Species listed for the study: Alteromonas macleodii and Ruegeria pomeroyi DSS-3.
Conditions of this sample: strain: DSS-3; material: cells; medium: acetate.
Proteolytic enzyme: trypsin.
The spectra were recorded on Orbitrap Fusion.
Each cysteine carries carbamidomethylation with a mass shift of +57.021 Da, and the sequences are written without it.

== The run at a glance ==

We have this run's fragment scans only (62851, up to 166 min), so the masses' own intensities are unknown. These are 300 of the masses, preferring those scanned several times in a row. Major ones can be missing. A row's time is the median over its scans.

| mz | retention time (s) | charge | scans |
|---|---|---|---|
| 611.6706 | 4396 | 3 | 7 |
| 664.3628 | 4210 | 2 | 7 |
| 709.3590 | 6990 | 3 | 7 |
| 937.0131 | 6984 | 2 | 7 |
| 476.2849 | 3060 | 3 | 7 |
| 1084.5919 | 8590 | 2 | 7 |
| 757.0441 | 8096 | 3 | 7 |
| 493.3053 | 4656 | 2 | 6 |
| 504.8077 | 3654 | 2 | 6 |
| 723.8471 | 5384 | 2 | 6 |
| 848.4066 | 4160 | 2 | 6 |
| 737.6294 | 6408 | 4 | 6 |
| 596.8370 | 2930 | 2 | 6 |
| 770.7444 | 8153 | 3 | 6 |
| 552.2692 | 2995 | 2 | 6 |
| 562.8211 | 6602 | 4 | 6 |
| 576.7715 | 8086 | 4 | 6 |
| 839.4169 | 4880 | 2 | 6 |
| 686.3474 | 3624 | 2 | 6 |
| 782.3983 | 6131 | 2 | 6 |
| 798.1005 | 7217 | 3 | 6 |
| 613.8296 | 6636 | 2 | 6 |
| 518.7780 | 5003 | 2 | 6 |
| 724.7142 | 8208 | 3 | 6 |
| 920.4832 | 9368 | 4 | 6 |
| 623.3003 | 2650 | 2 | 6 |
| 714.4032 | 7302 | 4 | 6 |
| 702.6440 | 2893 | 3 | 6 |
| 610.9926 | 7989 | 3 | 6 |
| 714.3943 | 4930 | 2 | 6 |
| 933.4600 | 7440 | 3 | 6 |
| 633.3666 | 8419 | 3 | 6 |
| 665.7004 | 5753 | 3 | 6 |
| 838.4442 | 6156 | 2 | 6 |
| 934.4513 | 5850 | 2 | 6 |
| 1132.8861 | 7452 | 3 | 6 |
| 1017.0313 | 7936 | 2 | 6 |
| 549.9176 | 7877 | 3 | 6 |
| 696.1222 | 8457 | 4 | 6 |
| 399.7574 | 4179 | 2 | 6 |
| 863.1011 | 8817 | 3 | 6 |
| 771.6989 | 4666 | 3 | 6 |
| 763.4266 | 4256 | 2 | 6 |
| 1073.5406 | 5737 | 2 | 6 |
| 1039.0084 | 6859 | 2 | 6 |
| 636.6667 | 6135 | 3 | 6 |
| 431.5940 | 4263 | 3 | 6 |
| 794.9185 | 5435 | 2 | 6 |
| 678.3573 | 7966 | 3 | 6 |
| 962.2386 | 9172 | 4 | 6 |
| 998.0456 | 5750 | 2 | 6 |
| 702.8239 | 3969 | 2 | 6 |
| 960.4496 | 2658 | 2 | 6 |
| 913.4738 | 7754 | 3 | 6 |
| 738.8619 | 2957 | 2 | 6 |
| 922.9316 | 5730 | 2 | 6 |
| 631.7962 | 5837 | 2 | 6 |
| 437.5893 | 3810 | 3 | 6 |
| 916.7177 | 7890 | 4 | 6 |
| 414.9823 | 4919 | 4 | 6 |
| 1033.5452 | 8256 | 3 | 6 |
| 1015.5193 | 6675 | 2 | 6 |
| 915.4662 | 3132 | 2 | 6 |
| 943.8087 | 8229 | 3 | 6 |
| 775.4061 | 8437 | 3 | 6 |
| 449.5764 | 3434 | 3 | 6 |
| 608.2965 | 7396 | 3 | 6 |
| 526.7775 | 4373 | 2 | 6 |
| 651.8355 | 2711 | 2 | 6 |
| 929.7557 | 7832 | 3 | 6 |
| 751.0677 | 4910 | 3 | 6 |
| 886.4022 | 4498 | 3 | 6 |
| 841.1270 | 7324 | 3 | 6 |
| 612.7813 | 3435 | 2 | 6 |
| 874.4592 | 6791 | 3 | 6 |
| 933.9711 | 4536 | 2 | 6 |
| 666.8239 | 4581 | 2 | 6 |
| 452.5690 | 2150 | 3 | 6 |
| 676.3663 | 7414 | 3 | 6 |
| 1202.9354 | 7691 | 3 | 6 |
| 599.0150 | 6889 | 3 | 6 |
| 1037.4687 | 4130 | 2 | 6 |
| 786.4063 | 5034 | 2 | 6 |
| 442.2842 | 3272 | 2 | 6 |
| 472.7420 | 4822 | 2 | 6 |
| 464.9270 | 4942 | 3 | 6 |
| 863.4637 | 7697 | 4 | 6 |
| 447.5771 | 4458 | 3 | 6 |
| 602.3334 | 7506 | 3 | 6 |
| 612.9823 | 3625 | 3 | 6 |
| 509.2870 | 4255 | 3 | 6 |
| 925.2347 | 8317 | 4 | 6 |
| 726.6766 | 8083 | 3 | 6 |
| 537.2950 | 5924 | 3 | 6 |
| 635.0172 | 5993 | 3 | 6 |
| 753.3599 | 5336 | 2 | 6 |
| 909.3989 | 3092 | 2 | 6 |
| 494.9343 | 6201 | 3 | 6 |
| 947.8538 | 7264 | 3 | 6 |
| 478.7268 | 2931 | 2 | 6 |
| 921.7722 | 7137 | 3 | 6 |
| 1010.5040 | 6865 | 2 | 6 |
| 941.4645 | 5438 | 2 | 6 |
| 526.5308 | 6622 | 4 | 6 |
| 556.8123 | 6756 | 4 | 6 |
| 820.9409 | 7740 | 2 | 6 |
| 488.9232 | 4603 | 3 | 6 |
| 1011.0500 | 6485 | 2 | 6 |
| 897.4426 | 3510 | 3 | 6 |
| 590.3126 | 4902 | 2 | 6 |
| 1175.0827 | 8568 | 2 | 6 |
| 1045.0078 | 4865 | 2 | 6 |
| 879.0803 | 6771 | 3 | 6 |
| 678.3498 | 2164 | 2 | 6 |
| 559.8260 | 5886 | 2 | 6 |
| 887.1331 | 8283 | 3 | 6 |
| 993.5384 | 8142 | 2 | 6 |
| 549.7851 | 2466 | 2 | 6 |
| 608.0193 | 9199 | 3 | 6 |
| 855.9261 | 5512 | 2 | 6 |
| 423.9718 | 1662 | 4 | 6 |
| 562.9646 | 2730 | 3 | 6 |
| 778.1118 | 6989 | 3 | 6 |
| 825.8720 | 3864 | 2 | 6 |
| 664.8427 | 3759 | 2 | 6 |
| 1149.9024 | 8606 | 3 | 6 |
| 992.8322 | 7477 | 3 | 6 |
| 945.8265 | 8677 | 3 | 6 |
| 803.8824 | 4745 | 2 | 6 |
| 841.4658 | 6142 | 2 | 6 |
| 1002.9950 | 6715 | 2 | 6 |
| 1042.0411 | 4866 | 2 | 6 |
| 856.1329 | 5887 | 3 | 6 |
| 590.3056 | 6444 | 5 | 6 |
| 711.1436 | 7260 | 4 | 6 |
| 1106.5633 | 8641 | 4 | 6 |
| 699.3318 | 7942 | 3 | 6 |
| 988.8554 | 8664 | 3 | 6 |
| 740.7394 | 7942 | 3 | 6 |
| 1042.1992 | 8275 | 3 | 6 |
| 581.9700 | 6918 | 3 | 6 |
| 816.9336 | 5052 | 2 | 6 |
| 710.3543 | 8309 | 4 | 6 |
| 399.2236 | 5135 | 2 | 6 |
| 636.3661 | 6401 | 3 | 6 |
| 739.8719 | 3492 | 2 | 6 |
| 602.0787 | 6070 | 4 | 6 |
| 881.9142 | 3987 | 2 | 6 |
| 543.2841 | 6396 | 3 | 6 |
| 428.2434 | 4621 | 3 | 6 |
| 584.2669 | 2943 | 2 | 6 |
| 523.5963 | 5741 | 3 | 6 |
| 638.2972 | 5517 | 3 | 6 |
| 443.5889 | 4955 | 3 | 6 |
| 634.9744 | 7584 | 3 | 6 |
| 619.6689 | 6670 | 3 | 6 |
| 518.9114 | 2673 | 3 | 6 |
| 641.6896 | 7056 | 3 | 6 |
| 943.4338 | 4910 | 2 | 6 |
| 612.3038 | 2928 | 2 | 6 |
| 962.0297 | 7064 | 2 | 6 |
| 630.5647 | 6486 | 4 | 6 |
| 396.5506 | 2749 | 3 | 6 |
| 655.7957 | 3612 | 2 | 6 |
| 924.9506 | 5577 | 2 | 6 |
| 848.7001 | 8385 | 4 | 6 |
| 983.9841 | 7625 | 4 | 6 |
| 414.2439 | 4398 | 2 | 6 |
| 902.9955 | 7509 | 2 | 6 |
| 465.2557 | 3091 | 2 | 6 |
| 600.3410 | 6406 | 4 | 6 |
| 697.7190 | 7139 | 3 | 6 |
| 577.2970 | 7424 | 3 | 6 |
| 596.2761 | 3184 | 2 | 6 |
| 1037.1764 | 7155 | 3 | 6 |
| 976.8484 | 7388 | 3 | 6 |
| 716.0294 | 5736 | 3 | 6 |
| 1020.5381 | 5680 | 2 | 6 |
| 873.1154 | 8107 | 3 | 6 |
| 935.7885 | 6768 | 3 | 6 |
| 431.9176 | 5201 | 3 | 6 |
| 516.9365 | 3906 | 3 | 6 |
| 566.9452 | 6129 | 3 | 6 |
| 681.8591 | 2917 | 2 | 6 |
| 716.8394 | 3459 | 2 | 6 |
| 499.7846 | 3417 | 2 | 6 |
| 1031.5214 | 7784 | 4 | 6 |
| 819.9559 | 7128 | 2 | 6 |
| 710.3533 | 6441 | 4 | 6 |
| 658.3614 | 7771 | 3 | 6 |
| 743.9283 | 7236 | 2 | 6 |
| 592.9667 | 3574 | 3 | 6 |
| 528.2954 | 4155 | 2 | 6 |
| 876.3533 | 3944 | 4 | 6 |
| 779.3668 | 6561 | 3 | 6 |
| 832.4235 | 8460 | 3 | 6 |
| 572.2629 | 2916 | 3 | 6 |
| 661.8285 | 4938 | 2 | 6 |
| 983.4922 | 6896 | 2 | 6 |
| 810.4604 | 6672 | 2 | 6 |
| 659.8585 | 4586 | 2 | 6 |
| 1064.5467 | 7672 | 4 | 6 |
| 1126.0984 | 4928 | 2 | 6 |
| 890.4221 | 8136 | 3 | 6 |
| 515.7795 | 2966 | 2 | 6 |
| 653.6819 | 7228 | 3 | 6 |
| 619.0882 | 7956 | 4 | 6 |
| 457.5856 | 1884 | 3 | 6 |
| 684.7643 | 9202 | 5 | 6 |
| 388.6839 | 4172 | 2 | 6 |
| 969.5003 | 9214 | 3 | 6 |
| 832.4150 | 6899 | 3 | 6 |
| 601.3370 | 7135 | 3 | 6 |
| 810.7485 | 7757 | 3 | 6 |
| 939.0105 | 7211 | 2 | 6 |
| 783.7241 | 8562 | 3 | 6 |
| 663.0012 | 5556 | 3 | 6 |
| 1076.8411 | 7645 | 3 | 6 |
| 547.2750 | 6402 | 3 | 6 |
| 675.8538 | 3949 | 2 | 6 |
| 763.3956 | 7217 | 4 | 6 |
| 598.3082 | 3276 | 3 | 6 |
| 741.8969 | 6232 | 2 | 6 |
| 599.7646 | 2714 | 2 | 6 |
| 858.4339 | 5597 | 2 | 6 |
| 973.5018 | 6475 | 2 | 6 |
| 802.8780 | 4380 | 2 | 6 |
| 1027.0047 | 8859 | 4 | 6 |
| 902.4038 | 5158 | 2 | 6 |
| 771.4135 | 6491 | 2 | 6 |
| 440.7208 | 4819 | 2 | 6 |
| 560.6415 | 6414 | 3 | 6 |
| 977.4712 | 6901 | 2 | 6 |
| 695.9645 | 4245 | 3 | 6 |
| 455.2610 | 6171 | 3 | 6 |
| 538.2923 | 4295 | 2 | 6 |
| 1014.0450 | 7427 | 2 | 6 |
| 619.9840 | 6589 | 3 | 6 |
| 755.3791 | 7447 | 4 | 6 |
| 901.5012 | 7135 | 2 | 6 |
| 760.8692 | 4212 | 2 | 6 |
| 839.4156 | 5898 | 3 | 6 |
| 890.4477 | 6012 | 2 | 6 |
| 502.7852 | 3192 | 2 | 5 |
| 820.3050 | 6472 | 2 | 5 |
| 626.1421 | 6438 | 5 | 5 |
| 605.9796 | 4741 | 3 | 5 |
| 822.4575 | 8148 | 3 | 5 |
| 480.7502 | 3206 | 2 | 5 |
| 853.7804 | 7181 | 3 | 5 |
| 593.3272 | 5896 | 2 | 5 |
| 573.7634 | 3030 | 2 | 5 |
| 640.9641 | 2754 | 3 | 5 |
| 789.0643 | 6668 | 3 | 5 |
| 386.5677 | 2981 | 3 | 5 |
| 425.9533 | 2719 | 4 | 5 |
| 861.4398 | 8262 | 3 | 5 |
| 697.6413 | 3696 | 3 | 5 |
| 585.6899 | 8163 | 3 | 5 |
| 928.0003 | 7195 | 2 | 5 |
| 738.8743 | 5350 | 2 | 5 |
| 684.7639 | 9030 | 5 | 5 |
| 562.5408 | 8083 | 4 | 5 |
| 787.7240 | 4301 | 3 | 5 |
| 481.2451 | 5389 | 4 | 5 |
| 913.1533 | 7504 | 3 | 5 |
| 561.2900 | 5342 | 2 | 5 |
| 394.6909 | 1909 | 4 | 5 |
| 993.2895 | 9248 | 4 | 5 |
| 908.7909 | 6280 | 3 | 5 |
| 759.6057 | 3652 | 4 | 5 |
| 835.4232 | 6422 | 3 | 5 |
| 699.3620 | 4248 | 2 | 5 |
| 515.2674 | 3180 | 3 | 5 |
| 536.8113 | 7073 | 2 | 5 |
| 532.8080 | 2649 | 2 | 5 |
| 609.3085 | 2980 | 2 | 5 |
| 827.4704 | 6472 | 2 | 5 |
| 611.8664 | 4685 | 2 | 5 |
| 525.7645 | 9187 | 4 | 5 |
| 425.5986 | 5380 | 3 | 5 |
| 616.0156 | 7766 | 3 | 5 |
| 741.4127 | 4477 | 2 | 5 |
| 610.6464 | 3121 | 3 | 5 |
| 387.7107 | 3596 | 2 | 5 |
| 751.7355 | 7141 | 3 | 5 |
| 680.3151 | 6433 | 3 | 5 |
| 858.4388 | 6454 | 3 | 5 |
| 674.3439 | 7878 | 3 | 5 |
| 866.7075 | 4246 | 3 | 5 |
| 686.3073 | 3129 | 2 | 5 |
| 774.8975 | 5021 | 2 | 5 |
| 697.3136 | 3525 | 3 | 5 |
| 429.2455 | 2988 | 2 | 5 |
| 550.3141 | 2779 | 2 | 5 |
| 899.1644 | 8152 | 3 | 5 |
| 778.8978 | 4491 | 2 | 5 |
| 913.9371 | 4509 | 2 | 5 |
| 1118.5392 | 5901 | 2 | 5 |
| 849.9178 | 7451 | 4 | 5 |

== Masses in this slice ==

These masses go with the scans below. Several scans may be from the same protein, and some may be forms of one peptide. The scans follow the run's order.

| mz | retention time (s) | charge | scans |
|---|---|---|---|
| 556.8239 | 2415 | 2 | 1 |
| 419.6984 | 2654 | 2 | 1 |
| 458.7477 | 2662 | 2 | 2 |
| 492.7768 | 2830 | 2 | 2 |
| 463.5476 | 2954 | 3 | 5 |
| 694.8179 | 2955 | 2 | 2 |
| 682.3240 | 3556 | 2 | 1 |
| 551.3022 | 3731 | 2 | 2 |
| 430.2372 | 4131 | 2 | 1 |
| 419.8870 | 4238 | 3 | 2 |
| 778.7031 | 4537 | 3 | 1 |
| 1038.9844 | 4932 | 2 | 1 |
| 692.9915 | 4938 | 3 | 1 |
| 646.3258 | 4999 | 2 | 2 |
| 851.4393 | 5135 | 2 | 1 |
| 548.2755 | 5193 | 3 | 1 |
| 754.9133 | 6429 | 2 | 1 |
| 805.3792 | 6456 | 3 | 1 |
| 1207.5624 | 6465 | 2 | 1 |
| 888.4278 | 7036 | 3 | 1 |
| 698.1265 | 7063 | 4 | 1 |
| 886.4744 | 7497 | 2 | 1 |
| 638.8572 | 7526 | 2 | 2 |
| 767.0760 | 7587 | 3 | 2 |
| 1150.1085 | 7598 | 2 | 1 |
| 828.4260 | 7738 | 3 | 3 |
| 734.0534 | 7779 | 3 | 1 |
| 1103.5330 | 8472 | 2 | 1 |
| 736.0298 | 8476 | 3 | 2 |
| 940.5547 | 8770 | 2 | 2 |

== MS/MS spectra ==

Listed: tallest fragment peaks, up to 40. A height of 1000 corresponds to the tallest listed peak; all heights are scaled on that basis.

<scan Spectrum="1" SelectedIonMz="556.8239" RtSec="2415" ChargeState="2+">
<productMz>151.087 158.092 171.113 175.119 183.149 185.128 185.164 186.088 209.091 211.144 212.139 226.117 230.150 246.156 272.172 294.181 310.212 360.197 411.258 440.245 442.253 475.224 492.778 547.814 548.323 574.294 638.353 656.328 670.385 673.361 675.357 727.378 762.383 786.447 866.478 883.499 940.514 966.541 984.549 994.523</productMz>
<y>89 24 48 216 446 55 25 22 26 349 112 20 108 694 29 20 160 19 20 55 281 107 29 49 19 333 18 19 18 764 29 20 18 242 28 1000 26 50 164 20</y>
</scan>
Putative peptide: KTPIVVNDAR - almost certain, 99%
Protein: Fatty oxidation complex, alpha subunit (fabJ-1, Q5LPC8)
Ions assigned:
* 175.119 = y1
* 246.156 = y2
* 475.224 = y4
* 574.294 = y5
* 673.361 = y6
* 786.447 = y7
* 883.499 = y8
* 442.253 = y8++
* 984.549 = y9
* 492.778 = y9++
* 230.150 = b2
* 158.092 = y1-NH3
* 866.478 = y8-NH3
* 966.541 = y9-H2O
* 212.139 = b2-H2O
* 547.814 = precursor-H2O++
* 183.149 = internal PI-CO
* 211.144 = internal PI
* 310.212 = internal PIV
* 411.258 = internal TPIV
* 638.353 = internal PIVVND

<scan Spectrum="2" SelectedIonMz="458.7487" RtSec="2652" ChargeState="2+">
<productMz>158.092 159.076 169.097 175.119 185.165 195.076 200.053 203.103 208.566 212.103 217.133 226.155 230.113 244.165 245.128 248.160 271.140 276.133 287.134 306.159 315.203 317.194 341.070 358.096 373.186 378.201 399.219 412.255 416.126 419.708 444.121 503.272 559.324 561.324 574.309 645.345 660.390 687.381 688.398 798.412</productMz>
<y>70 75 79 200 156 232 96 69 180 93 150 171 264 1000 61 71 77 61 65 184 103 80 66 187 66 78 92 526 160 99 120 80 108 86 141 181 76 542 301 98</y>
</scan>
Putative peptide: TQGAFPAPK - almost certain, 99%
Protein: Fatty oxidation complex, alpha subunit (fabJ-1, Q5LPC8)
Ions assigned:
* 244.165 = y2
* 315.203 = y3
* 412.255 = y4
* 559.324 = y5
* 687.381 = y7
* 230.113 = b2
* 287.134 = b3
* 226.155 = y2-H2O
* 798.412 = y8-NH3
* 212.103 = b2-H2O
* 169.097 = internal PA
* 217.133 = internal FP-CO
* 245.128 = internal FP
* 276.133 = internal GAF
* 373.186 = internal GAFP

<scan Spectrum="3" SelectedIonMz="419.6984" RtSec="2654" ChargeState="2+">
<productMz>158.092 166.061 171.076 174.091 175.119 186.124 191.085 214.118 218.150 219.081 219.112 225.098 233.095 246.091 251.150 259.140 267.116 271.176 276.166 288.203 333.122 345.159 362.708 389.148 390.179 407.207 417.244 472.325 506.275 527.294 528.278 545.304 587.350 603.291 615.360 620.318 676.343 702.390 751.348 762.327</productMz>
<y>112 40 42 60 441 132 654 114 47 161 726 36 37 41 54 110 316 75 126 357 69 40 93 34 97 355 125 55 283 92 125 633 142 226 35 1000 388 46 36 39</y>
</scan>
Putative peptide: SMNVMTR - almost certain, 99%
Protein: Fatty oxidation complex, alpha subunit (fabJ-1, Q5LPC8)
Ions assigned:
* 175.119 = y1
* 276.166 = y2
* 407.207 = y3
* 506.275 = y4
* 620.318 = y5
* 219.081 = b2
* 333.122 = b3
* 158.092 = y1-NH3
* 259.140 = y2-NH3
* 390.179 = y3-NH3
* 603.291 = y5-NH3
* 191.085 = a2
* 186.124 = internal NV-CO
* 214.118 = internal NV
* 233.095 = internal MT
* 246.091 = internal MN
* 345.159 = internal MNV

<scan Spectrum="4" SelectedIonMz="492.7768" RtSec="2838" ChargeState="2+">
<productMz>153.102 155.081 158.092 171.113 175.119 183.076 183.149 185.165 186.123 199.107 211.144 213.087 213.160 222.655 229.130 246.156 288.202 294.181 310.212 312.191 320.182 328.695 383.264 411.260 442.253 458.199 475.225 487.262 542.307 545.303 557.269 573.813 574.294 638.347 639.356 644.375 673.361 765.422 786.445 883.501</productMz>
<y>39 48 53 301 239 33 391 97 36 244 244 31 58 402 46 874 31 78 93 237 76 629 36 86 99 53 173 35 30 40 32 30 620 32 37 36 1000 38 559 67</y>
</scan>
Compared with scan 1, the neutral mass is about 128.09 Da lighter. Recurring here: that scan's y1, y2, y4, y5, y6, y7, y8 and y8++.
Putative peptide: TPIVVNDAR - almost certain, 99%
Protein: Fatty oxidation complex, alpha subunit (fabJ-1, Q5LPC8)
Ions assigned:
* 175.119 = y1
* 246.156 = y2
* 475.225 = y4
* 574.294 = y5
* 673.361 = y6
* 786.445 = y7
* 883.501 = y8
* 442.253 = y8++
* 199.107 = b2
* 312.191 = b3
* 411.260 = b4
* 158.092 = y1-NH3
* 229.130 = y2-NH3
* 458.199 = y4-NH3
* 557.269 = y5-NH3
* 294.181 = b3-H2O
* 171.113 = a2
* 383.264 = a4
* 183.149 = internal PI-CO
* 185.165 = internal IV-CO
* 211.144 = internal PI
* 213.160 = internal IV
* 310.212 = internal PIV
* 638.347 = internal PIVVND

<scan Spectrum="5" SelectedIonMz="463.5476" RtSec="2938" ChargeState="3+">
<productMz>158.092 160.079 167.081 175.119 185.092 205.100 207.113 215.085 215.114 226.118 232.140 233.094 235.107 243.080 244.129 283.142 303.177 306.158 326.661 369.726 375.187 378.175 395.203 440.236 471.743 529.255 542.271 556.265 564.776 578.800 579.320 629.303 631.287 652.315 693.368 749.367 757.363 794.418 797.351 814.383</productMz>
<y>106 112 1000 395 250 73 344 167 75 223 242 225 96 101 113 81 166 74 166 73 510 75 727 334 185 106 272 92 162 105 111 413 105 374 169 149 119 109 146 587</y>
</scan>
Putative peptide: EMADKGQSFYGR - almost certain, 99%
Protein: Fatty oxidation complex, alpha subunit (fabJ-1, Q5LPC8)
Ions assigned:
* 175.119 = y1
* 232.140 = y2
* 395.203 = y3
* 542.271 = y4
* 629.303 = y5
* 757.363 = y6
* 814.383 = y7
* 471.743 = y8++
* 529.255 = y9++
* 564.776 = y10++
* 158.092 = y1-NH3
* 215.114 = y2-NH3
* 378.175 = y3-NH3
* 797.351 = y7-NH3
* 556.265 = y10-NH3++
* 243.080 = b2-H2O
* 233.094 = a2
* 207.113 = internal SF-CO
* 235.107 = internal SF
* 244.129 = internal DK

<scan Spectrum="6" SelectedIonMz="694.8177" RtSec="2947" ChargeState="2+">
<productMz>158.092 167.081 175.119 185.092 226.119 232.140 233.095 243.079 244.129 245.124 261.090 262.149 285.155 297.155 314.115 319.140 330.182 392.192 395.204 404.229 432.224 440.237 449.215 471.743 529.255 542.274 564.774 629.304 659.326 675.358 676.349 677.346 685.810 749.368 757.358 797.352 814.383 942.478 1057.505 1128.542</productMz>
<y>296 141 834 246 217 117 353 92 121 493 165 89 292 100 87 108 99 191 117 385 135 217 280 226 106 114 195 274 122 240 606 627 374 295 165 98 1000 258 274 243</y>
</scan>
Same neutral mass as scan 5, at another charge and at about the same time. Recurring here: that scan's y3, y4, y5, y6, y7, y8++, y9++ and y10++.
Putative peptide: EMADKGQSFYGR - almost certain, 99%
Protein: Fatty oxidation complex, alpha subunit (fabJ-1, Q5LPC8)
Ions assigned:
* 175.119 = y1
* 232.140 = y2
* 395.204 = y3
* 542.274 = y4
* 629.304 = y5
* 757.358 = y6
* 814.383 = y7
* 942.478 = y8
* 471.743 = y8++
* 1057.505 = y9
* 529.255 = y9++
* 1128.542 = y10
* 564.774 = y10++
* 261.090 = b2
* 158.092 = y1-NH3
* 797.352 = y7-NH3
* 243.079 = b2-H2O
* 314.115 = b3-H2O
* 233.095 = a2
* 685.810 = precursor-H2O++
* 244.129 = internal DK

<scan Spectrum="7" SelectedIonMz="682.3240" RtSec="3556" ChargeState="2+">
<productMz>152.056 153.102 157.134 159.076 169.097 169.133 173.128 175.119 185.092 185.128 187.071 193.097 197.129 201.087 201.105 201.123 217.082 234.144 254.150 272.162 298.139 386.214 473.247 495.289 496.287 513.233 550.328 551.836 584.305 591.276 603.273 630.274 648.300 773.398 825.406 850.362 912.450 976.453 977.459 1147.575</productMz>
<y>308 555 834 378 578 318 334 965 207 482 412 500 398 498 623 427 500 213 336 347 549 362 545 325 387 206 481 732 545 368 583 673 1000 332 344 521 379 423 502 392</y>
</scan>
Putative peptide: ALSELSDPDM(ox)AAK - highly likely, 90%
Protein: Glycine betaine/proline ABC transporter, periplasmic substrate-binding protein (SPOA0231, Q5LKZ8)
Ions assigned:
* 648.300 = y6
* 850.362 = y8
* 185.128 = b2
* 272.162 = b3
* 201.123 = y2-NH3
* 584.305 = y6-CH4SO
* 254.150 = b3-H2O
* 157.134 = a2

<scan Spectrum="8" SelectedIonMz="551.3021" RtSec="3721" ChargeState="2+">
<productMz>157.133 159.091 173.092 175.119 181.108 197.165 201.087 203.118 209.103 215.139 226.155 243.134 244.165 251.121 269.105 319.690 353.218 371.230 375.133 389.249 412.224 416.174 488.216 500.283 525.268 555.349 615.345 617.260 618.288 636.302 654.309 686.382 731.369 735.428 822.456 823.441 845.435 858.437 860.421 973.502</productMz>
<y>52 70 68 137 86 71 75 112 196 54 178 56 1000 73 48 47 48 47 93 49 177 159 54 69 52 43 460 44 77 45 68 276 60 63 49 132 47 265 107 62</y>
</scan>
Putative peptide: KLELAGMDPK - almost certain, 99%
Protein: Fatty oxidation complex, alpha subunit (fabJ-1, Q5LPC8)
Ions assigned:
* 244.165 = y2
* 618.288 = y6
* 731.369 = y7
* 860.421 = y8
* 973.502 = y9
* 371.230 = b3
* 555.349 = b5
* 858.437 = b8
* 226.155 = y2-H2O
* 353.218 = b3-H2O
* 375.133 = internal AGMD

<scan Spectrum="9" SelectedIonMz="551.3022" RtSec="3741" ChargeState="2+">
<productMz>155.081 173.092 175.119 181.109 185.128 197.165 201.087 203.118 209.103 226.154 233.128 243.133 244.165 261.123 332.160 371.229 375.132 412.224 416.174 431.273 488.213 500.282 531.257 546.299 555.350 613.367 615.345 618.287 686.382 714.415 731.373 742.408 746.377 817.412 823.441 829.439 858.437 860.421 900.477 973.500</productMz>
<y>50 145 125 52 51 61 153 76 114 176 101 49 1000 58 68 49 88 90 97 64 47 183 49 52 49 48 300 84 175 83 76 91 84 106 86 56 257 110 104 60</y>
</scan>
The same precursor as scan 8 and at about the same time. Recurring here: that scan's b3, b5, b8, y2, y6, y7, y8 and y9.
Putative peptide: KLELAGMDPK - almost certain, 99%
Protein: Fatty oxidation complex, alpha subunit (fabJ-1, Q5LPC8)
Ions assigned:
* 244.165 = y2
* 618.287 = y6
* 731.373 = y7
* 860.421 = y8
* 973.500 = y9
* 371.229 = b3
* 555.350 = b5
* 858.437 = b8
* 226.154 = y2-H2O
* 375.132 = internal AGMD

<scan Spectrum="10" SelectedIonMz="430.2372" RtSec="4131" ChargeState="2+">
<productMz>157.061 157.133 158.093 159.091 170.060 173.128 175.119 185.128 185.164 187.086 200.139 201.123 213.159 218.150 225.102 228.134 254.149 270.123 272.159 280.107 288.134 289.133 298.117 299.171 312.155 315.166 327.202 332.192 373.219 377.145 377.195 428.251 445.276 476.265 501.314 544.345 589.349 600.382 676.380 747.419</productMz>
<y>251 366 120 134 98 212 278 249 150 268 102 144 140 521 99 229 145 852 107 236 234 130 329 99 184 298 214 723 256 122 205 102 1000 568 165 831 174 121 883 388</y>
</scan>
Putative peptide: EWVLNAK - highly likely, 90%
Protein: Fatty oxidation complex, alpha subunit (fabJ-1, Q5LPC8)
Ions assigned:
* 218.150 = y2
* 332.192 = y3
* 445.276 = y4
* 544.345 = y5
* 200.139 = y2-H2O
* 201.123 = y2-NH3
* 315.166 = y3-NH3
* 428.251 = y4-NH3
* 298.117 = b2-H2O
* 288.134 = a2
* 299.171 = internal LNA
* 327.202 = internal VLN
* 159.091 = immonium W
Another precursor seems to contribute: LASIVAMR/2 at m/z 430.75, with y1 175.119, b2 185.128, b3 272.159, y3 377.195, y4 476.265, y5 589.349, y6 676.380, y7 747.419

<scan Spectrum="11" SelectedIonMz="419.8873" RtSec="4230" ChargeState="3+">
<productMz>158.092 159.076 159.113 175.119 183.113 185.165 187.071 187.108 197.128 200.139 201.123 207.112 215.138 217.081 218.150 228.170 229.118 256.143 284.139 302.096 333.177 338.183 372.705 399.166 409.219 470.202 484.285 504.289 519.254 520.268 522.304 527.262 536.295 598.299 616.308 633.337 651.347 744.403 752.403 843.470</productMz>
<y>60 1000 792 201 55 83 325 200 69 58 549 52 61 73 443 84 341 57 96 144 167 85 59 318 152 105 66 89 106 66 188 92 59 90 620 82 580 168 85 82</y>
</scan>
Putative peptide: DADLVKPWDAK - almost certain, 99%
Protein: Fatty oxidation complex, alpha subunit (fabJ-1, Q5LPC8)
Ions assigned:
* 218.150 = y2
* 333.177 = y3
* 519.254 = y4
* 616.308 = y5
* 744.403 = y6
* 372.705 = y6++
* 843.470 = y7
* 536.295 = y9++
* 187.071 = b2
* 302.096 = b3
* 200.139 = y2-H2O
* 201.123 = y2-NH3
* 598.299 = y5-H2O
* 159.076 = a2
* 228.170 = internal VK
* 229.118 = internal DL
* 256.143 = internal PW-CO
* 284.139 = internal PW
* 399.166 = internal PWD
* 470.202 = internal PWDA
* 527.262 = internal KPWD

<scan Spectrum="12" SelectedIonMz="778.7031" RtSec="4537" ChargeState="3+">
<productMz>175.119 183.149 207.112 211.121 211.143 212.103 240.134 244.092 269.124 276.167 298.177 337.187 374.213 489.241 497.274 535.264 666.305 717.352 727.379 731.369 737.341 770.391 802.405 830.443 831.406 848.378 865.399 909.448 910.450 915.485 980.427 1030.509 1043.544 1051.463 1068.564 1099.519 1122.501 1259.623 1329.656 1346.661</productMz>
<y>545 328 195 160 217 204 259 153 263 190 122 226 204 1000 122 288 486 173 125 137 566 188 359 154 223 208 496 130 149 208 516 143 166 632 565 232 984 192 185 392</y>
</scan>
Putative peptide: EKGTVAMNPNGIAADQAMCVTR - almost certain, 99%
Protein: Glycine betaine/proline ABC transporter, periplasmic substrate-binding protein (SPOA0231, Q5LKZ8)
Ions assigned:
* 175.119 = y1
* 276.167 = y2
* 535.264 = y4
* 666.305 = y5
* 737.341 = y6
* 865.399 = y7
* 980.427 = y8
* 1051.463 = y9
* 1122.501 = y10
* 717.352 = b7
* 831.406 = b8
* 1099.519 = b11
* 848.378 = y7-NH3
* 240.134 = b2-H2O
* 497.274 = b5-H2O
* 910.450 = b9-H2O
* 212.103 = internal NP
* 244.092 = internal DQ
* 269.124 = internal PNG
Another precursor seems to contribute: PLSSEQLAEIDAQR/2 at m/z 778.90, with b2 211.143, b3 298.177, y3 374.213, y4 489.241, y6 731.369, y7 802.405, y8 915.485, y9 1043.544, y11 1259.623

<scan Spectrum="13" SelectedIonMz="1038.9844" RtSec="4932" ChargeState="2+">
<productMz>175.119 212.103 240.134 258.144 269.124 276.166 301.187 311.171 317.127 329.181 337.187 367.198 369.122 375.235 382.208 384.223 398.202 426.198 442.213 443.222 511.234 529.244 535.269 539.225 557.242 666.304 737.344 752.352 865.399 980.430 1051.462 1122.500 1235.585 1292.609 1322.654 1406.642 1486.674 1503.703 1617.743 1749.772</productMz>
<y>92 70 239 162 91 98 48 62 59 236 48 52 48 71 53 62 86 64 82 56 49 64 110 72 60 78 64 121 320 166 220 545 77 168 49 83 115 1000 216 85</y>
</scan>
Against scan 12, the neutral mass is about 257.13 Da lighter. Shared peaks include that scan's y2, y4, y5, y6, y7, y8, y9 and y10.
Putative peptide: GTVAMNPNGIAADQAMCVTR - almost certain, 99%
Protein: Glycine betaine/proline ABC transporter, periplasmic substrate-binding protein (SPOA0231, Q5LKZ8)
Ions assigned:
* 175.119 = y1
* 276.166 = y2
* 375.235 = y3
* 535.269 = y4
* 666.304 = y5
* 737.344 = y6
* 865.399 = y7
* 980.430 = y8
* 1051.462 = y9
* 1122.500 = y10
* 1235.585 = y11
* 1292.609 = y12
* 1406.642 = y13
* 1503.703 = y14
* 752.352 = y14++
* 1617.743 = y15
* 258.144 = b3
* 329.181 = b4
* 1486.674 = y14-NH3
* 240.134 = b3-H2O
* 311.171 = b4-H2O
* 442.213 = b5-H2O
* 557.242 = b6-NH3
* 301.187 = a4
* 212.103 = internal NP
* 269.124 = internal PNG
* 317.127 = internal AMN
* 382.208 = internal PNGI

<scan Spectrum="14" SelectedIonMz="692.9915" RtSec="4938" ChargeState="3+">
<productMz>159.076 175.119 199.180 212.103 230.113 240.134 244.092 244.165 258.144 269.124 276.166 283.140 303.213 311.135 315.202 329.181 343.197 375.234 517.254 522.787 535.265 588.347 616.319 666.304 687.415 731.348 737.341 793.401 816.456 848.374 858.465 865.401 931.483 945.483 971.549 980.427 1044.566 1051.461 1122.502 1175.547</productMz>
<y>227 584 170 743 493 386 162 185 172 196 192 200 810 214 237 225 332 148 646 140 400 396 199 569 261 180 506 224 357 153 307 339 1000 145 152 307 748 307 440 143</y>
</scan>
Same neutral mass as scan 13, in a different charge state and at about the same time. Shared peaks include that scan's y3, y4, y5, y6, y7, y8, y9 and y10.
Putative peptide: GTVAMNPNGIAADQAMCVTR - almost certain, 99%
Protein: Glycine betaine/proline ABC transporter, periplasmic substrate-binding protein (SPOA0231, Q5LKZ8)
Ions assigned:
* 175.119 = y1
* 276.166 = y2
* 375.234 = y3
* 535.265 = y4
* 666.304 = y5
* 737.341 = y6
* 865.401 = y7
* 980.427 = y8
* 1051.461 = y9
* 1122.502 = y10
* 159.076 = b2
* 258.144 = b3
* 329.181 = b4
* 517.254 = y4-H2O
* 848.374 = y7-NH3
* 240.134 = b3-H2O
* 212.103 = internal NP
* 244.092 = internal DQ
* 269.124 = internal PNG
Another precursor seems to contribute: ASALLDEVGLDKR/2 at m/z 693.88, with b3 230.113, y2 303.213, b4 343.197, y5 588.347, y6 687.415, y7 816.456, y8 931.483, y9 1044.566

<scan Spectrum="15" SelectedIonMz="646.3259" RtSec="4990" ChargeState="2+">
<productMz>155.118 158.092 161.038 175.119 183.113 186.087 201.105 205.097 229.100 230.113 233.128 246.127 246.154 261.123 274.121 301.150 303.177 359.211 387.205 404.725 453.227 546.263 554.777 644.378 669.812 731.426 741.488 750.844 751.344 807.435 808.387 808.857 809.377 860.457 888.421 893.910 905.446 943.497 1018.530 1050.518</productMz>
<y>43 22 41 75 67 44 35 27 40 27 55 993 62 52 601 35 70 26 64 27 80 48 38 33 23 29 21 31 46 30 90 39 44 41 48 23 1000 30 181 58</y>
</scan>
Putative peptide: CIIPYVNEGAR - almost certain, 99%
Protein: Fatty oxidation complex, alpha subunit (fabJ-1, Q5LPC8)
Ions assigned:
* 175.119 = y1
* 246.154 = y2
* 303.177 = y3
* 546.263 = y5
* 808.387 = y7
* 905.446 = y8
* 453.227 = y8++
* 1018.530 = y9
* 274.121 = b2
* 387.205 = b3
* 158.092 = y1-NH3
* 888.421 = y8-NH3
* 246.127 = a2
* 359.211 = a3
* 233.128 = internal PY-CO
* 261.123 = internal PY

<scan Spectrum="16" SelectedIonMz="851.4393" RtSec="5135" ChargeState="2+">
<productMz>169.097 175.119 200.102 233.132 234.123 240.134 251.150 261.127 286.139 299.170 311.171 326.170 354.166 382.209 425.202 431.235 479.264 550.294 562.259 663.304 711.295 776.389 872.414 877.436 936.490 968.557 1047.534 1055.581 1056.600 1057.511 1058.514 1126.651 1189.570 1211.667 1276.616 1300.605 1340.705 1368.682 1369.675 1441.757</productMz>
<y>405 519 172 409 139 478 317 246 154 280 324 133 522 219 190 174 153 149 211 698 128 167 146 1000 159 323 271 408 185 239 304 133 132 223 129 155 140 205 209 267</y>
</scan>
Putative peptide: M(ox)ITEGVSPVLIDNAAR - highly likely, 90%
Protein: Fatty oxidation complex, alpha subunit (fabJ-1, Q5LPC8)
Ions assigned:
* 175.119 = y1
* 431.235 = y4
* 968.557 = y9
* 1055.581 = y10
* 1211.667 = y12
* 1340.705 = y13
* 1441.757 = y14
* 261.127 = b2
* 1368.682 = b13-NH3
* 233.132 = a2
* 286.139 = internal EGV
* 1369.675 = b13-NH3 isotope

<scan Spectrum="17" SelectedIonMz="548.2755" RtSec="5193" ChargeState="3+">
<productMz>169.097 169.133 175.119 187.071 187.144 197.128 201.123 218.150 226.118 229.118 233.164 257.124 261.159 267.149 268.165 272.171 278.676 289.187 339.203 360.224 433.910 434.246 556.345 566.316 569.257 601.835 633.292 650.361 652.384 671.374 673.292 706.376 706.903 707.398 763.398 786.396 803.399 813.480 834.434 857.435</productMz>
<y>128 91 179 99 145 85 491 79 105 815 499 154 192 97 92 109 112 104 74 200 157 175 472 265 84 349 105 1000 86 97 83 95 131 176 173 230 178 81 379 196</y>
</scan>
Putative peptide: GAQMVDALADDPVAAAK - almost certain, 99%
Protein: Fatty oxidation complex, alpha subunit (fabJ-1, Q5LPC8)
Ions assigned:
* 218.150 = y2
* 289.187 = y3
* 360.224 = y4
* 556.345 = y6
* 278.676 = y6++
* 671.374 = y7
* 257.124 = b3
* 673.292 = b7
* 201.123 = y2-NH3
* 268.165 = internal PVA
* 339.203 = internal PVAA

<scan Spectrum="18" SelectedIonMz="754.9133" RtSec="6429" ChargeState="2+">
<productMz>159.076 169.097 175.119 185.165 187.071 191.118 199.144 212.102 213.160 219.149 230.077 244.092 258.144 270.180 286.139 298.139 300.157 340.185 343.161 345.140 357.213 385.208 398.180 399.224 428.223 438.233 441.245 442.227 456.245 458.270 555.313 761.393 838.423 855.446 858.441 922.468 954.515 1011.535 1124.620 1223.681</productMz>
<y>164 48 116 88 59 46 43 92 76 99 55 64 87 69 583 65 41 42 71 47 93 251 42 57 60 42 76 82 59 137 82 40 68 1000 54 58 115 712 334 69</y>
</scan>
Putative peptide: ADVVIGVPNWPSVR - almost certain, 99%
Protein: Glycine betaine/proline ABC transporter, periplasmic substrate-binding protein (SPOA0231, Q5LKZ8)
Ions assigned:
* 175.119 = y1
* 458.270 = y4
* 855.446 = y7
* 428.223 = y7++
* 954.515 = y8
* 1011.535 = y9
* 1124.620 = y10
* 1223.681 = y11
* 187.071 = b2
* 286.139 = b3
* 385.208 = b4
* 555.313 = b6
* 441.245 = y4-NH3
* 838.423 = y7-NH3
* 159.076 = a2
* 258.144 = a3
* 357.213 = a4
* 185.165 = internal VI-CO
* 199.144 = internal VV
* 212.102 = internal PN
* 213.160 = internal VI
* 270.180 = internal VIG
* 398.180 = internal PNW

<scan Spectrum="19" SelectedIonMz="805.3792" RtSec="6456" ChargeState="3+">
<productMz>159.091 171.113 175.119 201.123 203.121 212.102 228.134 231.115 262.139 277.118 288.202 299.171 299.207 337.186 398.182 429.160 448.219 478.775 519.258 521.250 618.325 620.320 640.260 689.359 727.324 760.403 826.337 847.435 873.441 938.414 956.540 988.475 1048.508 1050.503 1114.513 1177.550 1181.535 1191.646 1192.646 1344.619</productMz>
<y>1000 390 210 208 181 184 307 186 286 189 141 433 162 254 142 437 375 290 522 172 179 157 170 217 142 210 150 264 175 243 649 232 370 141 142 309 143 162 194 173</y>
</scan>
Putative peptide: VAQPTDDPNWLENSSAAVAWDK - almost certain, 99%
Protein: Glycine betaine/proline ABC transporter, periplasmic substrate-binding protein (SPOA0231, Q5LKZ8)
Ions assigned:
* 262.139 = y2
* 448.219 = y3
* 519.258 = y4
* 618.325 = y5
* 689.359 = y6
* 760.403 = y7
* 847.435 = y8
* 1048.508 = y10
* 1177.550 = y11
* 171.113 = b2
* 299.171 = b3
* 727.324 = b7
* 938.414 = b9
* 212.102 = internal PN
* 398.182 = internal PNW
* 429.160 = internal PTDD
* 640.260 = internal PTDDPN
* 159.091 = immonium W

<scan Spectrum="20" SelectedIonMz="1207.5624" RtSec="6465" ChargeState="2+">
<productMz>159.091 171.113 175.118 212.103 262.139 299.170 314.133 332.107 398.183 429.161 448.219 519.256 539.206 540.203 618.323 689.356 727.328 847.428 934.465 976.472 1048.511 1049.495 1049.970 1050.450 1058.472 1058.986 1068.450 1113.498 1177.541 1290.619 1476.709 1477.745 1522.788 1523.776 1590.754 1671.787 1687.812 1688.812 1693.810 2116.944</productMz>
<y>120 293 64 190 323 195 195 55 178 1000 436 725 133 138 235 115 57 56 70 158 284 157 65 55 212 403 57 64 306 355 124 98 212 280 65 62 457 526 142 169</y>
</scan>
Same neutral mass as scan 19, at another charge and at about the same time. Shared peaks include scan 19's y2, y3, y4, y5, y6, y8, y10 and y11.
Putative peptide: VAQPTDDPNWLENSSAAVAWDK - almost certain, 99%
Protein: Glycine betaine/proline ABC transporter, periplasmic substrate-binding protein (SPOA0231, Q5LKZ8)
Ions assigned:
* 262.139 = y2
* 448.219 = y3
* 519.256 = y4
* 618.323 = y5
* 689.356 = y6
* 847.428 = y8
* 934.465 = y9
* 1048.511 = y10
* 1177.541 = y11
* 1290.619 = y12
* 1476.709 = y13
* 1590.754 = y14
* 1687.812 = y15
* 1058.472 = y19++
* 171.113 = b2
* 299.170 = b3
* 727.328 = b7
* 1049.495 = y19-H2O++
* 1049.970 = y19-NH3++
* 1113.498 = y20-H2O++
* 212.103 = internal PN
* 314.133 = internal PTD
* 332.107 = internal TDD
* 398.183 = internal PNW
* 429.161 = internal PTDD
* 159.091 = immonium W
* 1688.812 = y15 isotope

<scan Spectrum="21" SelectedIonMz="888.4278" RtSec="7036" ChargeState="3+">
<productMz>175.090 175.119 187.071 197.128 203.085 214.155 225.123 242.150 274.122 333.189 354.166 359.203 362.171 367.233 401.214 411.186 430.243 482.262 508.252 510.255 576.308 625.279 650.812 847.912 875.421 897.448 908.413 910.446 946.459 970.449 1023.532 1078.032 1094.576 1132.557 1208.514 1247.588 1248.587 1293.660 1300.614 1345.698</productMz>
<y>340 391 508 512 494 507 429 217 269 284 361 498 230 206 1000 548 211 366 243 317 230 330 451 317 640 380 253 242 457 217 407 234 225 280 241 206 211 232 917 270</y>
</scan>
Putative peptide: no confident match
Seems to contain ions of: MAASAADVINLDLEDSVAPSDKDSAR/3 at m/z 887.76, with y1 175.119, b2 203.085, b3 274.122, y3 333.189, y5 576.308, y8 875.421, y9 946.459, y11 1132.557, y12 1247.588

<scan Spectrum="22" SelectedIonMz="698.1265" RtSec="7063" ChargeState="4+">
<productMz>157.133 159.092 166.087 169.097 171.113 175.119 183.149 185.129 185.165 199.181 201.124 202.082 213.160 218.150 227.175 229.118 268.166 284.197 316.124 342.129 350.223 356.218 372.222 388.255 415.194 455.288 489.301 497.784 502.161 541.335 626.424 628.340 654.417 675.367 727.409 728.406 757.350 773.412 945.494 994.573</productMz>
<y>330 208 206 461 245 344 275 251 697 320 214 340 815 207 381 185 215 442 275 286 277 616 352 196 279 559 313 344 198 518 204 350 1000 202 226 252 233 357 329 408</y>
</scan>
Putative peptide: KVEAIIPEDCIFASNTSTLPITGLAK selected as M+1 - about even, 60%; else anything else - about even, 40%
Protein: Fatty oxidation complex, alpha subunit (fabJ-1, Q5LPC8), if the peptide is right
Ions assigned:
* 218.150 = y2
* 388.255 = y4
* 489.301 = y5
* 350.223 = y7++
* 541.335 = b5
* 654.417 = b6
* 201.124 = y2-NH3
* 626.424 = a6

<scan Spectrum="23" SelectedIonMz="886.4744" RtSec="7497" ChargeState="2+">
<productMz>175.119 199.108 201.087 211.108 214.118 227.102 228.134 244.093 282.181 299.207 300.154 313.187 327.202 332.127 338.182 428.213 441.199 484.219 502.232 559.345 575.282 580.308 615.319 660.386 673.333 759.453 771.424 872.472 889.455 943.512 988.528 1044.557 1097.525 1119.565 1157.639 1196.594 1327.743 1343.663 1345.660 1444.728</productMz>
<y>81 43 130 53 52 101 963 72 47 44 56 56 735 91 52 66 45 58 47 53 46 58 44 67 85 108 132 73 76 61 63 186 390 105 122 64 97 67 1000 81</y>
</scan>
Putative peptide: EAMLGLITATPDLDALK - almost certain, 99%
Protein: Fatty oxidation complex, alpha subunit (fabJ-1, Q5LPC8)
Ions assigned:
* 559.345 = y5
* 771.424 = y7
* 872.472 = y8
* 943.512 = y9
* 1044.557 = y10
* 1157.639 = y11
* 1327.743 = y13
* 201.087 = b2
* 332.127 = b3
* 502.232 = b5
* 615.319 = b6
* 484.219 = b5-H2O
Another precursor seems to contribute: INVVPEMNDVMGLAIR/2 at m/z 885.97, with y1 175.119, b2 228.134, b3 327.202, y6 660.386, y7 759.453, y9 988.528, y10 1119.565, y12 1345.660, y13 1444.728

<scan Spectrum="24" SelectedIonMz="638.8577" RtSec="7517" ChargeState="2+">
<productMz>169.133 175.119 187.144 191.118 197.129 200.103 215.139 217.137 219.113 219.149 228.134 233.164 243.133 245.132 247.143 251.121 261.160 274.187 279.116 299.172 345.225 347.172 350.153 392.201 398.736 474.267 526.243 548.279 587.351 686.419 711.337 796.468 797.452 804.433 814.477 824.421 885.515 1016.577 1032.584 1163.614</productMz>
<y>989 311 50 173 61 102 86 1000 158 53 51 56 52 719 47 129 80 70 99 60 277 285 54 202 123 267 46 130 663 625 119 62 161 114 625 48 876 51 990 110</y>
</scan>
Putative peptide: LMFAQVLEAVR - almost certain, 99%
Protein: Fatty oxidation complex, alpha subunit (fabJ-1, Q5LPC8)
Ions assigned:
* 175.119 = y1
* 274.187 = y2
* 345.225 = y3
* 474.267 = y4
* 587.351 = y5
* 686.419 = y6
* 814.477 = y7
* 885.515 = y8
* 1032.584 = y9
* 1163.614 = y10
* 245.132 = b2
* 392.201 = b3
* 796.468 = y7-H2O
* 797.452 = y7-NH3
* 398.736 = y7-H2O++
* 217.137 = a2
* 191.118 = internal FA-CO
* 200.103 = internal AQ
* 215.139 = internal LE-CO
* 219.113 = internal FA
* 228.134 = internal QV
* 243.133 = internal LE
* 251.121 = internal MF-CO
* 279.116 = internal MF
* 299.172 = internal AQV
* 347.172 = internal FAQ
* 350.153 = internal MFA

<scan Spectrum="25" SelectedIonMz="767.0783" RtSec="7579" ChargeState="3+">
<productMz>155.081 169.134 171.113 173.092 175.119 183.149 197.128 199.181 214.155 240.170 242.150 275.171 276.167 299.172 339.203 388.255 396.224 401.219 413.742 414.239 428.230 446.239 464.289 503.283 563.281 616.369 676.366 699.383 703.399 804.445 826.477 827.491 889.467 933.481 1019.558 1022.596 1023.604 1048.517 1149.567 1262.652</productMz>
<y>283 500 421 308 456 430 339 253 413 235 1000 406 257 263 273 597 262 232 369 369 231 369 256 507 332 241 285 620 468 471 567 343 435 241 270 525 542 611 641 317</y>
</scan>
Putative peptide: QLGFPVGPIQLTDETSIDLGAK - almost certain, 99%
Protein: Fatty oxidation complex, alpha subunit (fabJ-1, Q5LPC8)
Ions assigned:
* 275.171 = y3
* 388.255 = y4
* 503.283 = y5
* 616.369 = y6
* 703.399 = y7
* 804.445 = y8
* 933.481 = y9
* 1048.517 = y10
* 1149.567 = y11
* 1262.652 = y12
* 242.150 = b2
* 299.172 = b3
* 446.239 = b4
* 699.383 = b7
* 428.230 = b4-H2O
* 1019.558 = b10-H2O
* 214.155 = a2
* 155.081 = internal GP
* 169.134 = internal PV-CO
* 171.113 = internal LG
* 197.128 = internal PV
* 339.203 = internal PIQ
* 396.224 = internal GPIQ
* 401.219 = internal GFPV
* 464.289 = internal PVGPI

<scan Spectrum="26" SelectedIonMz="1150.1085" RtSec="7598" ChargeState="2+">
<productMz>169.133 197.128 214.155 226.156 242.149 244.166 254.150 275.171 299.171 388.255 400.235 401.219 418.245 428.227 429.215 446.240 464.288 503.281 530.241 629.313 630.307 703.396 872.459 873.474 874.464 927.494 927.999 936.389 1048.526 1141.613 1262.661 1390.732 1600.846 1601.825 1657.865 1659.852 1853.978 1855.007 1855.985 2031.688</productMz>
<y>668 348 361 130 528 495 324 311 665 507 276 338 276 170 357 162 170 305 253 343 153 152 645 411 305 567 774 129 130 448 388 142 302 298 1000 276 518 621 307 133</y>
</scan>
Same neutral mass as scan 25, in a different charge state and at about the same time. The peaks in common include scan 25's b3, b4, y3, y4, y5, y7, y10 and y12.
Putative peptide: QLGFPVGPIQLTDETSIDLGAK - almost certain, 99%
Protein: Fatty oxidation complex, alpha subunit (fabJ-1, Q5LPC8)
Ions assigned:
* 275.171 = y3
* 388.255 = y4
* 503.281 = y5
* 703.396 = y7
* 1048.526 = y10
* 1262.661 = y12
* 1600.846 = y15
* 1657.865 = y16
* 1853.978 = y18
* 927.494 = y18++
* 242.149 = b2
* 299.171 = b3
* 446.240 = b4
* 428.227 = b4-H2O
* 429.215 = b4-NH3
* 214.155 = a2
* 418.245 = a4
* 1141.613 = precursor-NH3++
* 169.133 = internal PV-CO
* 197.128 = internal PV
* 254.150 = internal PVG
* 401.219 = internal GFPV
* 464.288 = internal PVGPI
* 927.999 = y18++ isotope

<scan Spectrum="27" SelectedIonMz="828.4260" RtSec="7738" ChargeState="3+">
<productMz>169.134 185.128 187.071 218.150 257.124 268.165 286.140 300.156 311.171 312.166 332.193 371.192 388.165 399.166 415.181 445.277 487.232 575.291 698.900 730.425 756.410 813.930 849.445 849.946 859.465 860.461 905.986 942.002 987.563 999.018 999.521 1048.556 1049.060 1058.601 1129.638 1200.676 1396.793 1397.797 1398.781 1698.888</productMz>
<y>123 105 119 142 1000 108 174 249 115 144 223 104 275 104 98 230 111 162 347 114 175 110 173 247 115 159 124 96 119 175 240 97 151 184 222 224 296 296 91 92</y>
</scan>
Against scan 17, the neutral mass is about 840.45 Da heavier. The peaks in common include scan 17's b3 and y2. Shifted by that mass, divided by the ion's charge: that scan's y3 to 1129.638 (y10 here), y4 to 1200.676 (y11 here), y6 to 1396.793 (y13 here), y6++ to 698.900 (y13++ here).
Putative peptide: GAQMVDALADDPVAAAKEWVLNAK - almost certain, 99%
Protein: Fatty oxidation complex, alpha subunit (fabJ-1, Q5LPC8)
Ions assigned:
* 218.150 = y2
* 332.193 = y3
* 445.277 = y4
* 730.425 = y6
* 859.465 = y7
* 987.563 = y8
* 1058.601 = y9
* 1129.638 = y10
* 1200.676 = y11
* 1396.793 = y13
* 698.900 = y13++
* 756.410 = y14++
* 813.930 = y15++
* 849.445 = y16++
* 905.986 = y17++
* 999.018 = y19++
* 1048.556 = y20++
* 257.124 = b3
* 388.165 = b4
* 487.232 = b5
* 185.128 = internal AL
* 187.071 = internal DA
* 268.165 = internal PVA
* 286.140 = internal VDA
* 300.156 = internal DAL
* 371.192 = internal DALA
* 415.181 = internal LADD
* 849.946 = y16++ isotope
* 999.521 = y19++ isotope
* 1049.060 = y20++ isotope
* 1397.797 = y13 isotope

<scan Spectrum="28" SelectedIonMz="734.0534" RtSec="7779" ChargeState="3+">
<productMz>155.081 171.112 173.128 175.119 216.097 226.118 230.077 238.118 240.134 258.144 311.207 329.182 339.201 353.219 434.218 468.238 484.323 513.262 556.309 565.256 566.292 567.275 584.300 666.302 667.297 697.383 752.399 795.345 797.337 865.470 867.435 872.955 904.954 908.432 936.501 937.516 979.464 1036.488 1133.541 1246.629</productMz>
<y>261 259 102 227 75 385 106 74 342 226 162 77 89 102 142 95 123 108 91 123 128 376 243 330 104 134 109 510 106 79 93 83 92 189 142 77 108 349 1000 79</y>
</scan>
Putative peptide: VASIPSASGLALPGAIETMMQR - almost certain, 99%
Protein: Transcriptional regulator, LysR family (SPO3192, Q5LNL1)
Ions assigned:
* 175.119 = y1
* 434.218 = y3
* 565.256 = y4
* 666.302 = y5
* 795.345 = y6
* 908.432 = y7
* 979.464 = y8
* 1036.488 = y9
* 1133.541 = y10
* 567.275 = y10++
* 1246.629 = y11
* 171.112 = b2
* 258.144 = b3
* 240.134 = b3-H2O
* 353.219 = b4-H2O
* 752.399 = b9-H2O
* 865.470 = b10-H2O
* 155.081 = internal PG
* 216.097 = internal ASG
* 226.118 = internal PGA
* 329.182 = internal ASGL
* 339.201 = internal ALPG
* 513.262 = internal PSASGL

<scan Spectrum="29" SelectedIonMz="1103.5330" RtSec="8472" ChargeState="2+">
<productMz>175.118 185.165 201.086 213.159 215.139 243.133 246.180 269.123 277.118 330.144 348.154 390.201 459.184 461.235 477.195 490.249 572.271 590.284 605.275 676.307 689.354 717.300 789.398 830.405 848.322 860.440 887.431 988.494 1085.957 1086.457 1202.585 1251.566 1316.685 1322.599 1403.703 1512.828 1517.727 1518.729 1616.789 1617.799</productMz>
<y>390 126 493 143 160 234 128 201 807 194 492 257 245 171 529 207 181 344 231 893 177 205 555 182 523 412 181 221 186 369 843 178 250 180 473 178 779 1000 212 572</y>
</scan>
Putative peptide: EAFELVDSLVDQALADDEVK - highly likely, 90%
Protein: Fatty oxidation complex, alpha subunit (fabJ-1, Q5LPC8)
Ions assigned:
* 246.180 = y2
* 490.249 = y4
* 605.275 = y5
* 676.307 = y6
* 789.398 = y7
* 860.440 = y8
* 988.494 = y9
* 1202.585 = y11
* 1517.727 = y14
* 1616.789 = y15
* 201.086 = b2
* 348.154 = b3
* 477.195 = b4
* 590.284 = b5
* 689.354 = b6
* 330.144 = b3-H2O
* 459.184 = b4-H2O
* 572.271 = b5-H2O
* 185.165 = internal LV-CO
* 213.159 = internal LV
* 215.139 = internal EL-CO
* 243.133 = internal EL
* 277.118 = internal FE
* 390.201 = internal FEL
* 461.235 = internal AFEL
* 1518.729 = y14 isotope

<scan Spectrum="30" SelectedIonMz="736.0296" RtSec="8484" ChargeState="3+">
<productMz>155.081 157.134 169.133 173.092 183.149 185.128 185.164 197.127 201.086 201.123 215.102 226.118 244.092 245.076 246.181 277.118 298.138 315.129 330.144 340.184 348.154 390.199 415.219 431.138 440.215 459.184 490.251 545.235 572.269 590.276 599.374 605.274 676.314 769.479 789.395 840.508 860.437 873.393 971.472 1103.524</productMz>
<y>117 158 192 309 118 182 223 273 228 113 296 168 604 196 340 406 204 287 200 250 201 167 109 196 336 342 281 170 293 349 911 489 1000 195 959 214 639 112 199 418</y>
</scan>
Same neutral mass as scan 29, at another charge and at about the same time. Shared peaks include that scan's b3, b5, y2, y4, y5, y6, y7 and y8.
Putative peptide: EAFELVDSLVDQALADDEVK - almost certain, 99%
Protein: Fatty oxidation complex, alpha subunit (fabJ-1, Q5LPC8)
Ions assigned:
* 246.181 = y2
* 490.251 = y4
* 605.274 = y5
* 676.314 = y6
* 789.395 = y7
* 860.437 = y8
* 1103.524 = y10
* 201.086 = b2
* 348.154 = b3
* 590.276 = b5
* 971.472 = y9-NH3
* 330.144 = b3-H2O
* 459.184 = b4-H2O
* 572.269 = b5-H2O
* 873.393 = b8-H2O
* 173.092 = a2
* 157.134 = internal AL-CO
* 185.128 = internal AL
* 201.123 = internal SL
* 215.102 = internal VD
* 244.092 = internal DQ
* 245.076 = internal DE
* 277.118 = internal FE
* 315.129 = internal DQA
* 390.199 = internal FEL
* 415.219 = internal LVDS
* 431.138 = internal ADDE

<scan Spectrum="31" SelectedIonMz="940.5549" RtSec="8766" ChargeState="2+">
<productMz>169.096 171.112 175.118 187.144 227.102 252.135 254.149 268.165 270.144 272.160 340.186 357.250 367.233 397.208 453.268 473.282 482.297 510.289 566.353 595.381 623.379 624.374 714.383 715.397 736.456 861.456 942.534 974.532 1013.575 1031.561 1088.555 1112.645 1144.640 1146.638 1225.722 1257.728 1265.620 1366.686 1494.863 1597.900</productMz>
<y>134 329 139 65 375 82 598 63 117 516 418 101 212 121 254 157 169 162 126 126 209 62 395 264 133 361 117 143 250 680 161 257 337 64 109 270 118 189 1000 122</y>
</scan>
Putative peptide: IGLPEILLGIFPGGGGTIR - almost certain, 99%
Protein: Fatty oxidation complex, alpha subunit (fabJ-1, Q5LPC8)
Ions assigned:
* 175.118 = y1
* 714.383 = y8
* 861.456 = y9
* 974.532 = y10
* 1031.561 = y11
* 1144.640 = y12
* 1257.728 = y13
* 171.112 = b2
* 510.289 = b5
* 623.379 = b6
* 736.456 = b7
* 482.297 = a5
* 595.381 = a6
* 254.149 = internal GTI-H2O
* 268.165 = internal GLP
* 272.160 = internal GTI
* 340.186 = internal LPE
* 397.208 = internal GLPE
* 453.268 = internal LPEI
* 566.353 = internal PEILL

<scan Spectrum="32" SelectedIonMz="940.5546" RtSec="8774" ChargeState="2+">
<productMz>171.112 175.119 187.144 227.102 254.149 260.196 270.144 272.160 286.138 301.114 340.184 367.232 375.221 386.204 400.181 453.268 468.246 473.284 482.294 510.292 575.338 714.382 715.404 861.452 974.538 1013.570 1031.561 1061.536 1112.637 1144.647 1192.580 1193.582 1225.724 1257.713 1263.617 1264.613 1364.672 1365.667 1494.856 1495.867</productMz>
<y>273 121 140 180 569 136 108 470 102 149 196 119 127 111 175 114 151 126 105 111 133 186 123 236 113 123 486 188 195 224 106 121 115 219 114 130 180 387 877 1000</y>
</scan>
The same precursor as scan 31 and at about the same time. The peaks in common include that scan's b5, y1, y8, y9, y10, y11, y12 and y13.
Putative peptide: IGLPEILLGIFPGGGGTIR - almost certain, 99%
Protein: Fatty oxidation complex, alpha subunit (fabJ-1, Q5LPC8)
Ions assigned:
* 175.119 = y1
* 714.382 = y8
* 861.452 = y9
* 974.538 = y10
* 1031.561 = y11
* 1144.647 = y12
* 1257.713 = y13
* 171.112 = b2
* 510.292 = b5
* 482.294 = a5
* 254.149 = internal GTI-H2O
* 272.160 = internal GTI
* 340.184 = internal LPE
* 453.268 = internal LPEI
Another precursor seems to contribute: VADNITAMSDGNLTVDLK/2 at m/z 938.97, with y2 260.196, b3 286.138, y3 375.221, b4 400.181, y5 575.338, y10 1061.536, y11 1192.580, y12 1263.617, y13 1364.672

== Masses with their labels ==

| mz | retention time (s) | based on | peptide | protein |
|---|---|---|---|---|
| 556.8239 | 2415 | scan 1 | KTPIVVNDAR | fabJ-1 |
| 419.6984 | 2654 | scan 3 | SMNVMTR | fabJ-1 |
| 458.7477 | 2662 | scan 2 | TQGAFPAPK | fabJ-1 |
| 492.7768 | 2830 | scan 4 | TPIVVNDAR | fabJ-1 |
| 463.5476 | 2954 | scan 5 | EMADKGQSFYGR | fabJ-1 |
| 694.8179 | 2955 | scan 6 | EMADKGQSFYGR | fabJ-1 |
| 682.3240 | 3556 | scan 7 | ALSELSDPDM(ox)AAK | Glycine betaine/proline ABC transporter, periplasmic substrate-binding protein (Q5LKZ8) |
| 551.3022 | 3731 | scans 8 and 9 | KLELAGMDPK | fabJ-1 |
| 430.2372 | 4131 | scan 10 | EWVLNAK | fabJ-1 |
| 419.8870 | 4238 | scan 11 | DADLVKPWDAK | fabJ-1 |
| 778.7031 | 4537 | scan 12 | EKGTVAMNPNGIAADQAMCVTR | Glycine betaine/proline ABC transporter, periplasmic substrate-binding protein (Q5LKZ8) |
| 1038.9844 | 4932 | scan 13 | GTVAMNPNGIAADQAMCVTR | Glycine betaine/proline ABC transporter, periplasmic substrate-binding protein (Q5LKZ8) |
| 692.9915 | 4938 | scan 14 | GTVAMNPNGIAADQAMCVTR | Glycine betaine/proline ABC transporter, periplasmic substrate-binding protein (Q5LKZ8) |
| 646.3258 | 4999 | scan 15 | CIIPYVNEGAR | fabJ-1 |
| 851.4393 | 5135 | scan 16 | M(ox)ITEGVSPVLIDNAAR | fabJ-1 |
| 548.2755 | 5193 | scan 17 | GAQMVDALADDPVAAAK | fabJ-1 |
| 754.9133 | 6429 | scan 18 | ADVVIGVPNWPSVR | Glycine betaine/proline ABC transporter, periplasmic substrate-binding protein (Q5LKZ8) |
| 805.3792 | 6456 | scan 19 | VAQPTDDPNWLENSSAAVAWDK | Glycine betaine/proline ABC transporter, periplasmic substrate-binding protein (Q5LKZ8) |
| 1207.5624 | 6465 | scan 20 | VAQPTDDPNWLENSSAAVAWDK | Glycine betaine/proline ABC transporter, periplasmic substrate-binding protein (Q5LKZ8) |
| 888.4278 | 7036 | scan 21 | no label | - |
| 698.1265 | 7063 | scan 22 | KVEAIIPEDCIFASNTSTLPITGLAK selected as M+1 (uncertain) | fabJ-1, if the peptide is right |
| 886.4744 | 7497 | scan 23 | EAMLGLITATPDLDALK | fabJ-1 |
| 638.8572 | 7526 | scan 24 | LMFAQVLEAVR | fabJ-1 |
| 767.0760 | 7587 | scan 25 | QLGFPVGPIQLTDETSIDLGAK | fabJ-1 |
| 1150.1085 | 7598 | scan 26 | QLGFPVGPIQLTDETSIDLGAK | fabJ-1 |
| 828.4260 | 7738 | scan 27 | GAQMVDALADDPVAAAKEWVLNAK | fabJ-1 |
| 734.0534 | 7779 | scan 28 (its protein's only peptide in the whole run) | VASIPSASGLALPGAIETMMQR | Transcriptional regulator, LysR family (Q5LNL1) (rests on one peptide) |
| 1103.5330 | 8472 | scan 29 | EAFELVDSLVDQALADDEVK | fabJ-1 |
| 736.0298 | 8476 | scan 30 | EAFELVDSLVDQALADDEVK | fabJ-1 |
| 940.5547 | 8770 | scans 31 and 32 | IGLPEILLGIFPGGGGTIR | fabJ-1 |

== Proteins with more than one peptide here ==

- Scans 1, 2, 3, 4, 5, 6, 8, 9, 10, 11, 15, 16, 17, 23, 24, 25, 26, 27, 29, 30, 31 and 32: 17 peptides of Fatty oxidation complex, alpha subunit (fabJ-1, Q5LPC8). These scans cover residues 24-50, 98-107, 147-165, 192-226, 255-263, 388-404, 499-508, 515-563, 638-648 and 713-724 of its 733 residues. Scan 22 may belong here too.
- Scans 7, 12, 13, 14, 18, 19 and 20: 5 peptides of Glycine betaine/proline ABC transporter, periplasmic substrate-binding protein (SPOA0231, Q5LKZ8). These scans cover residues 23-36, 94-115, 125-137 and 229-250 of its 313 residues.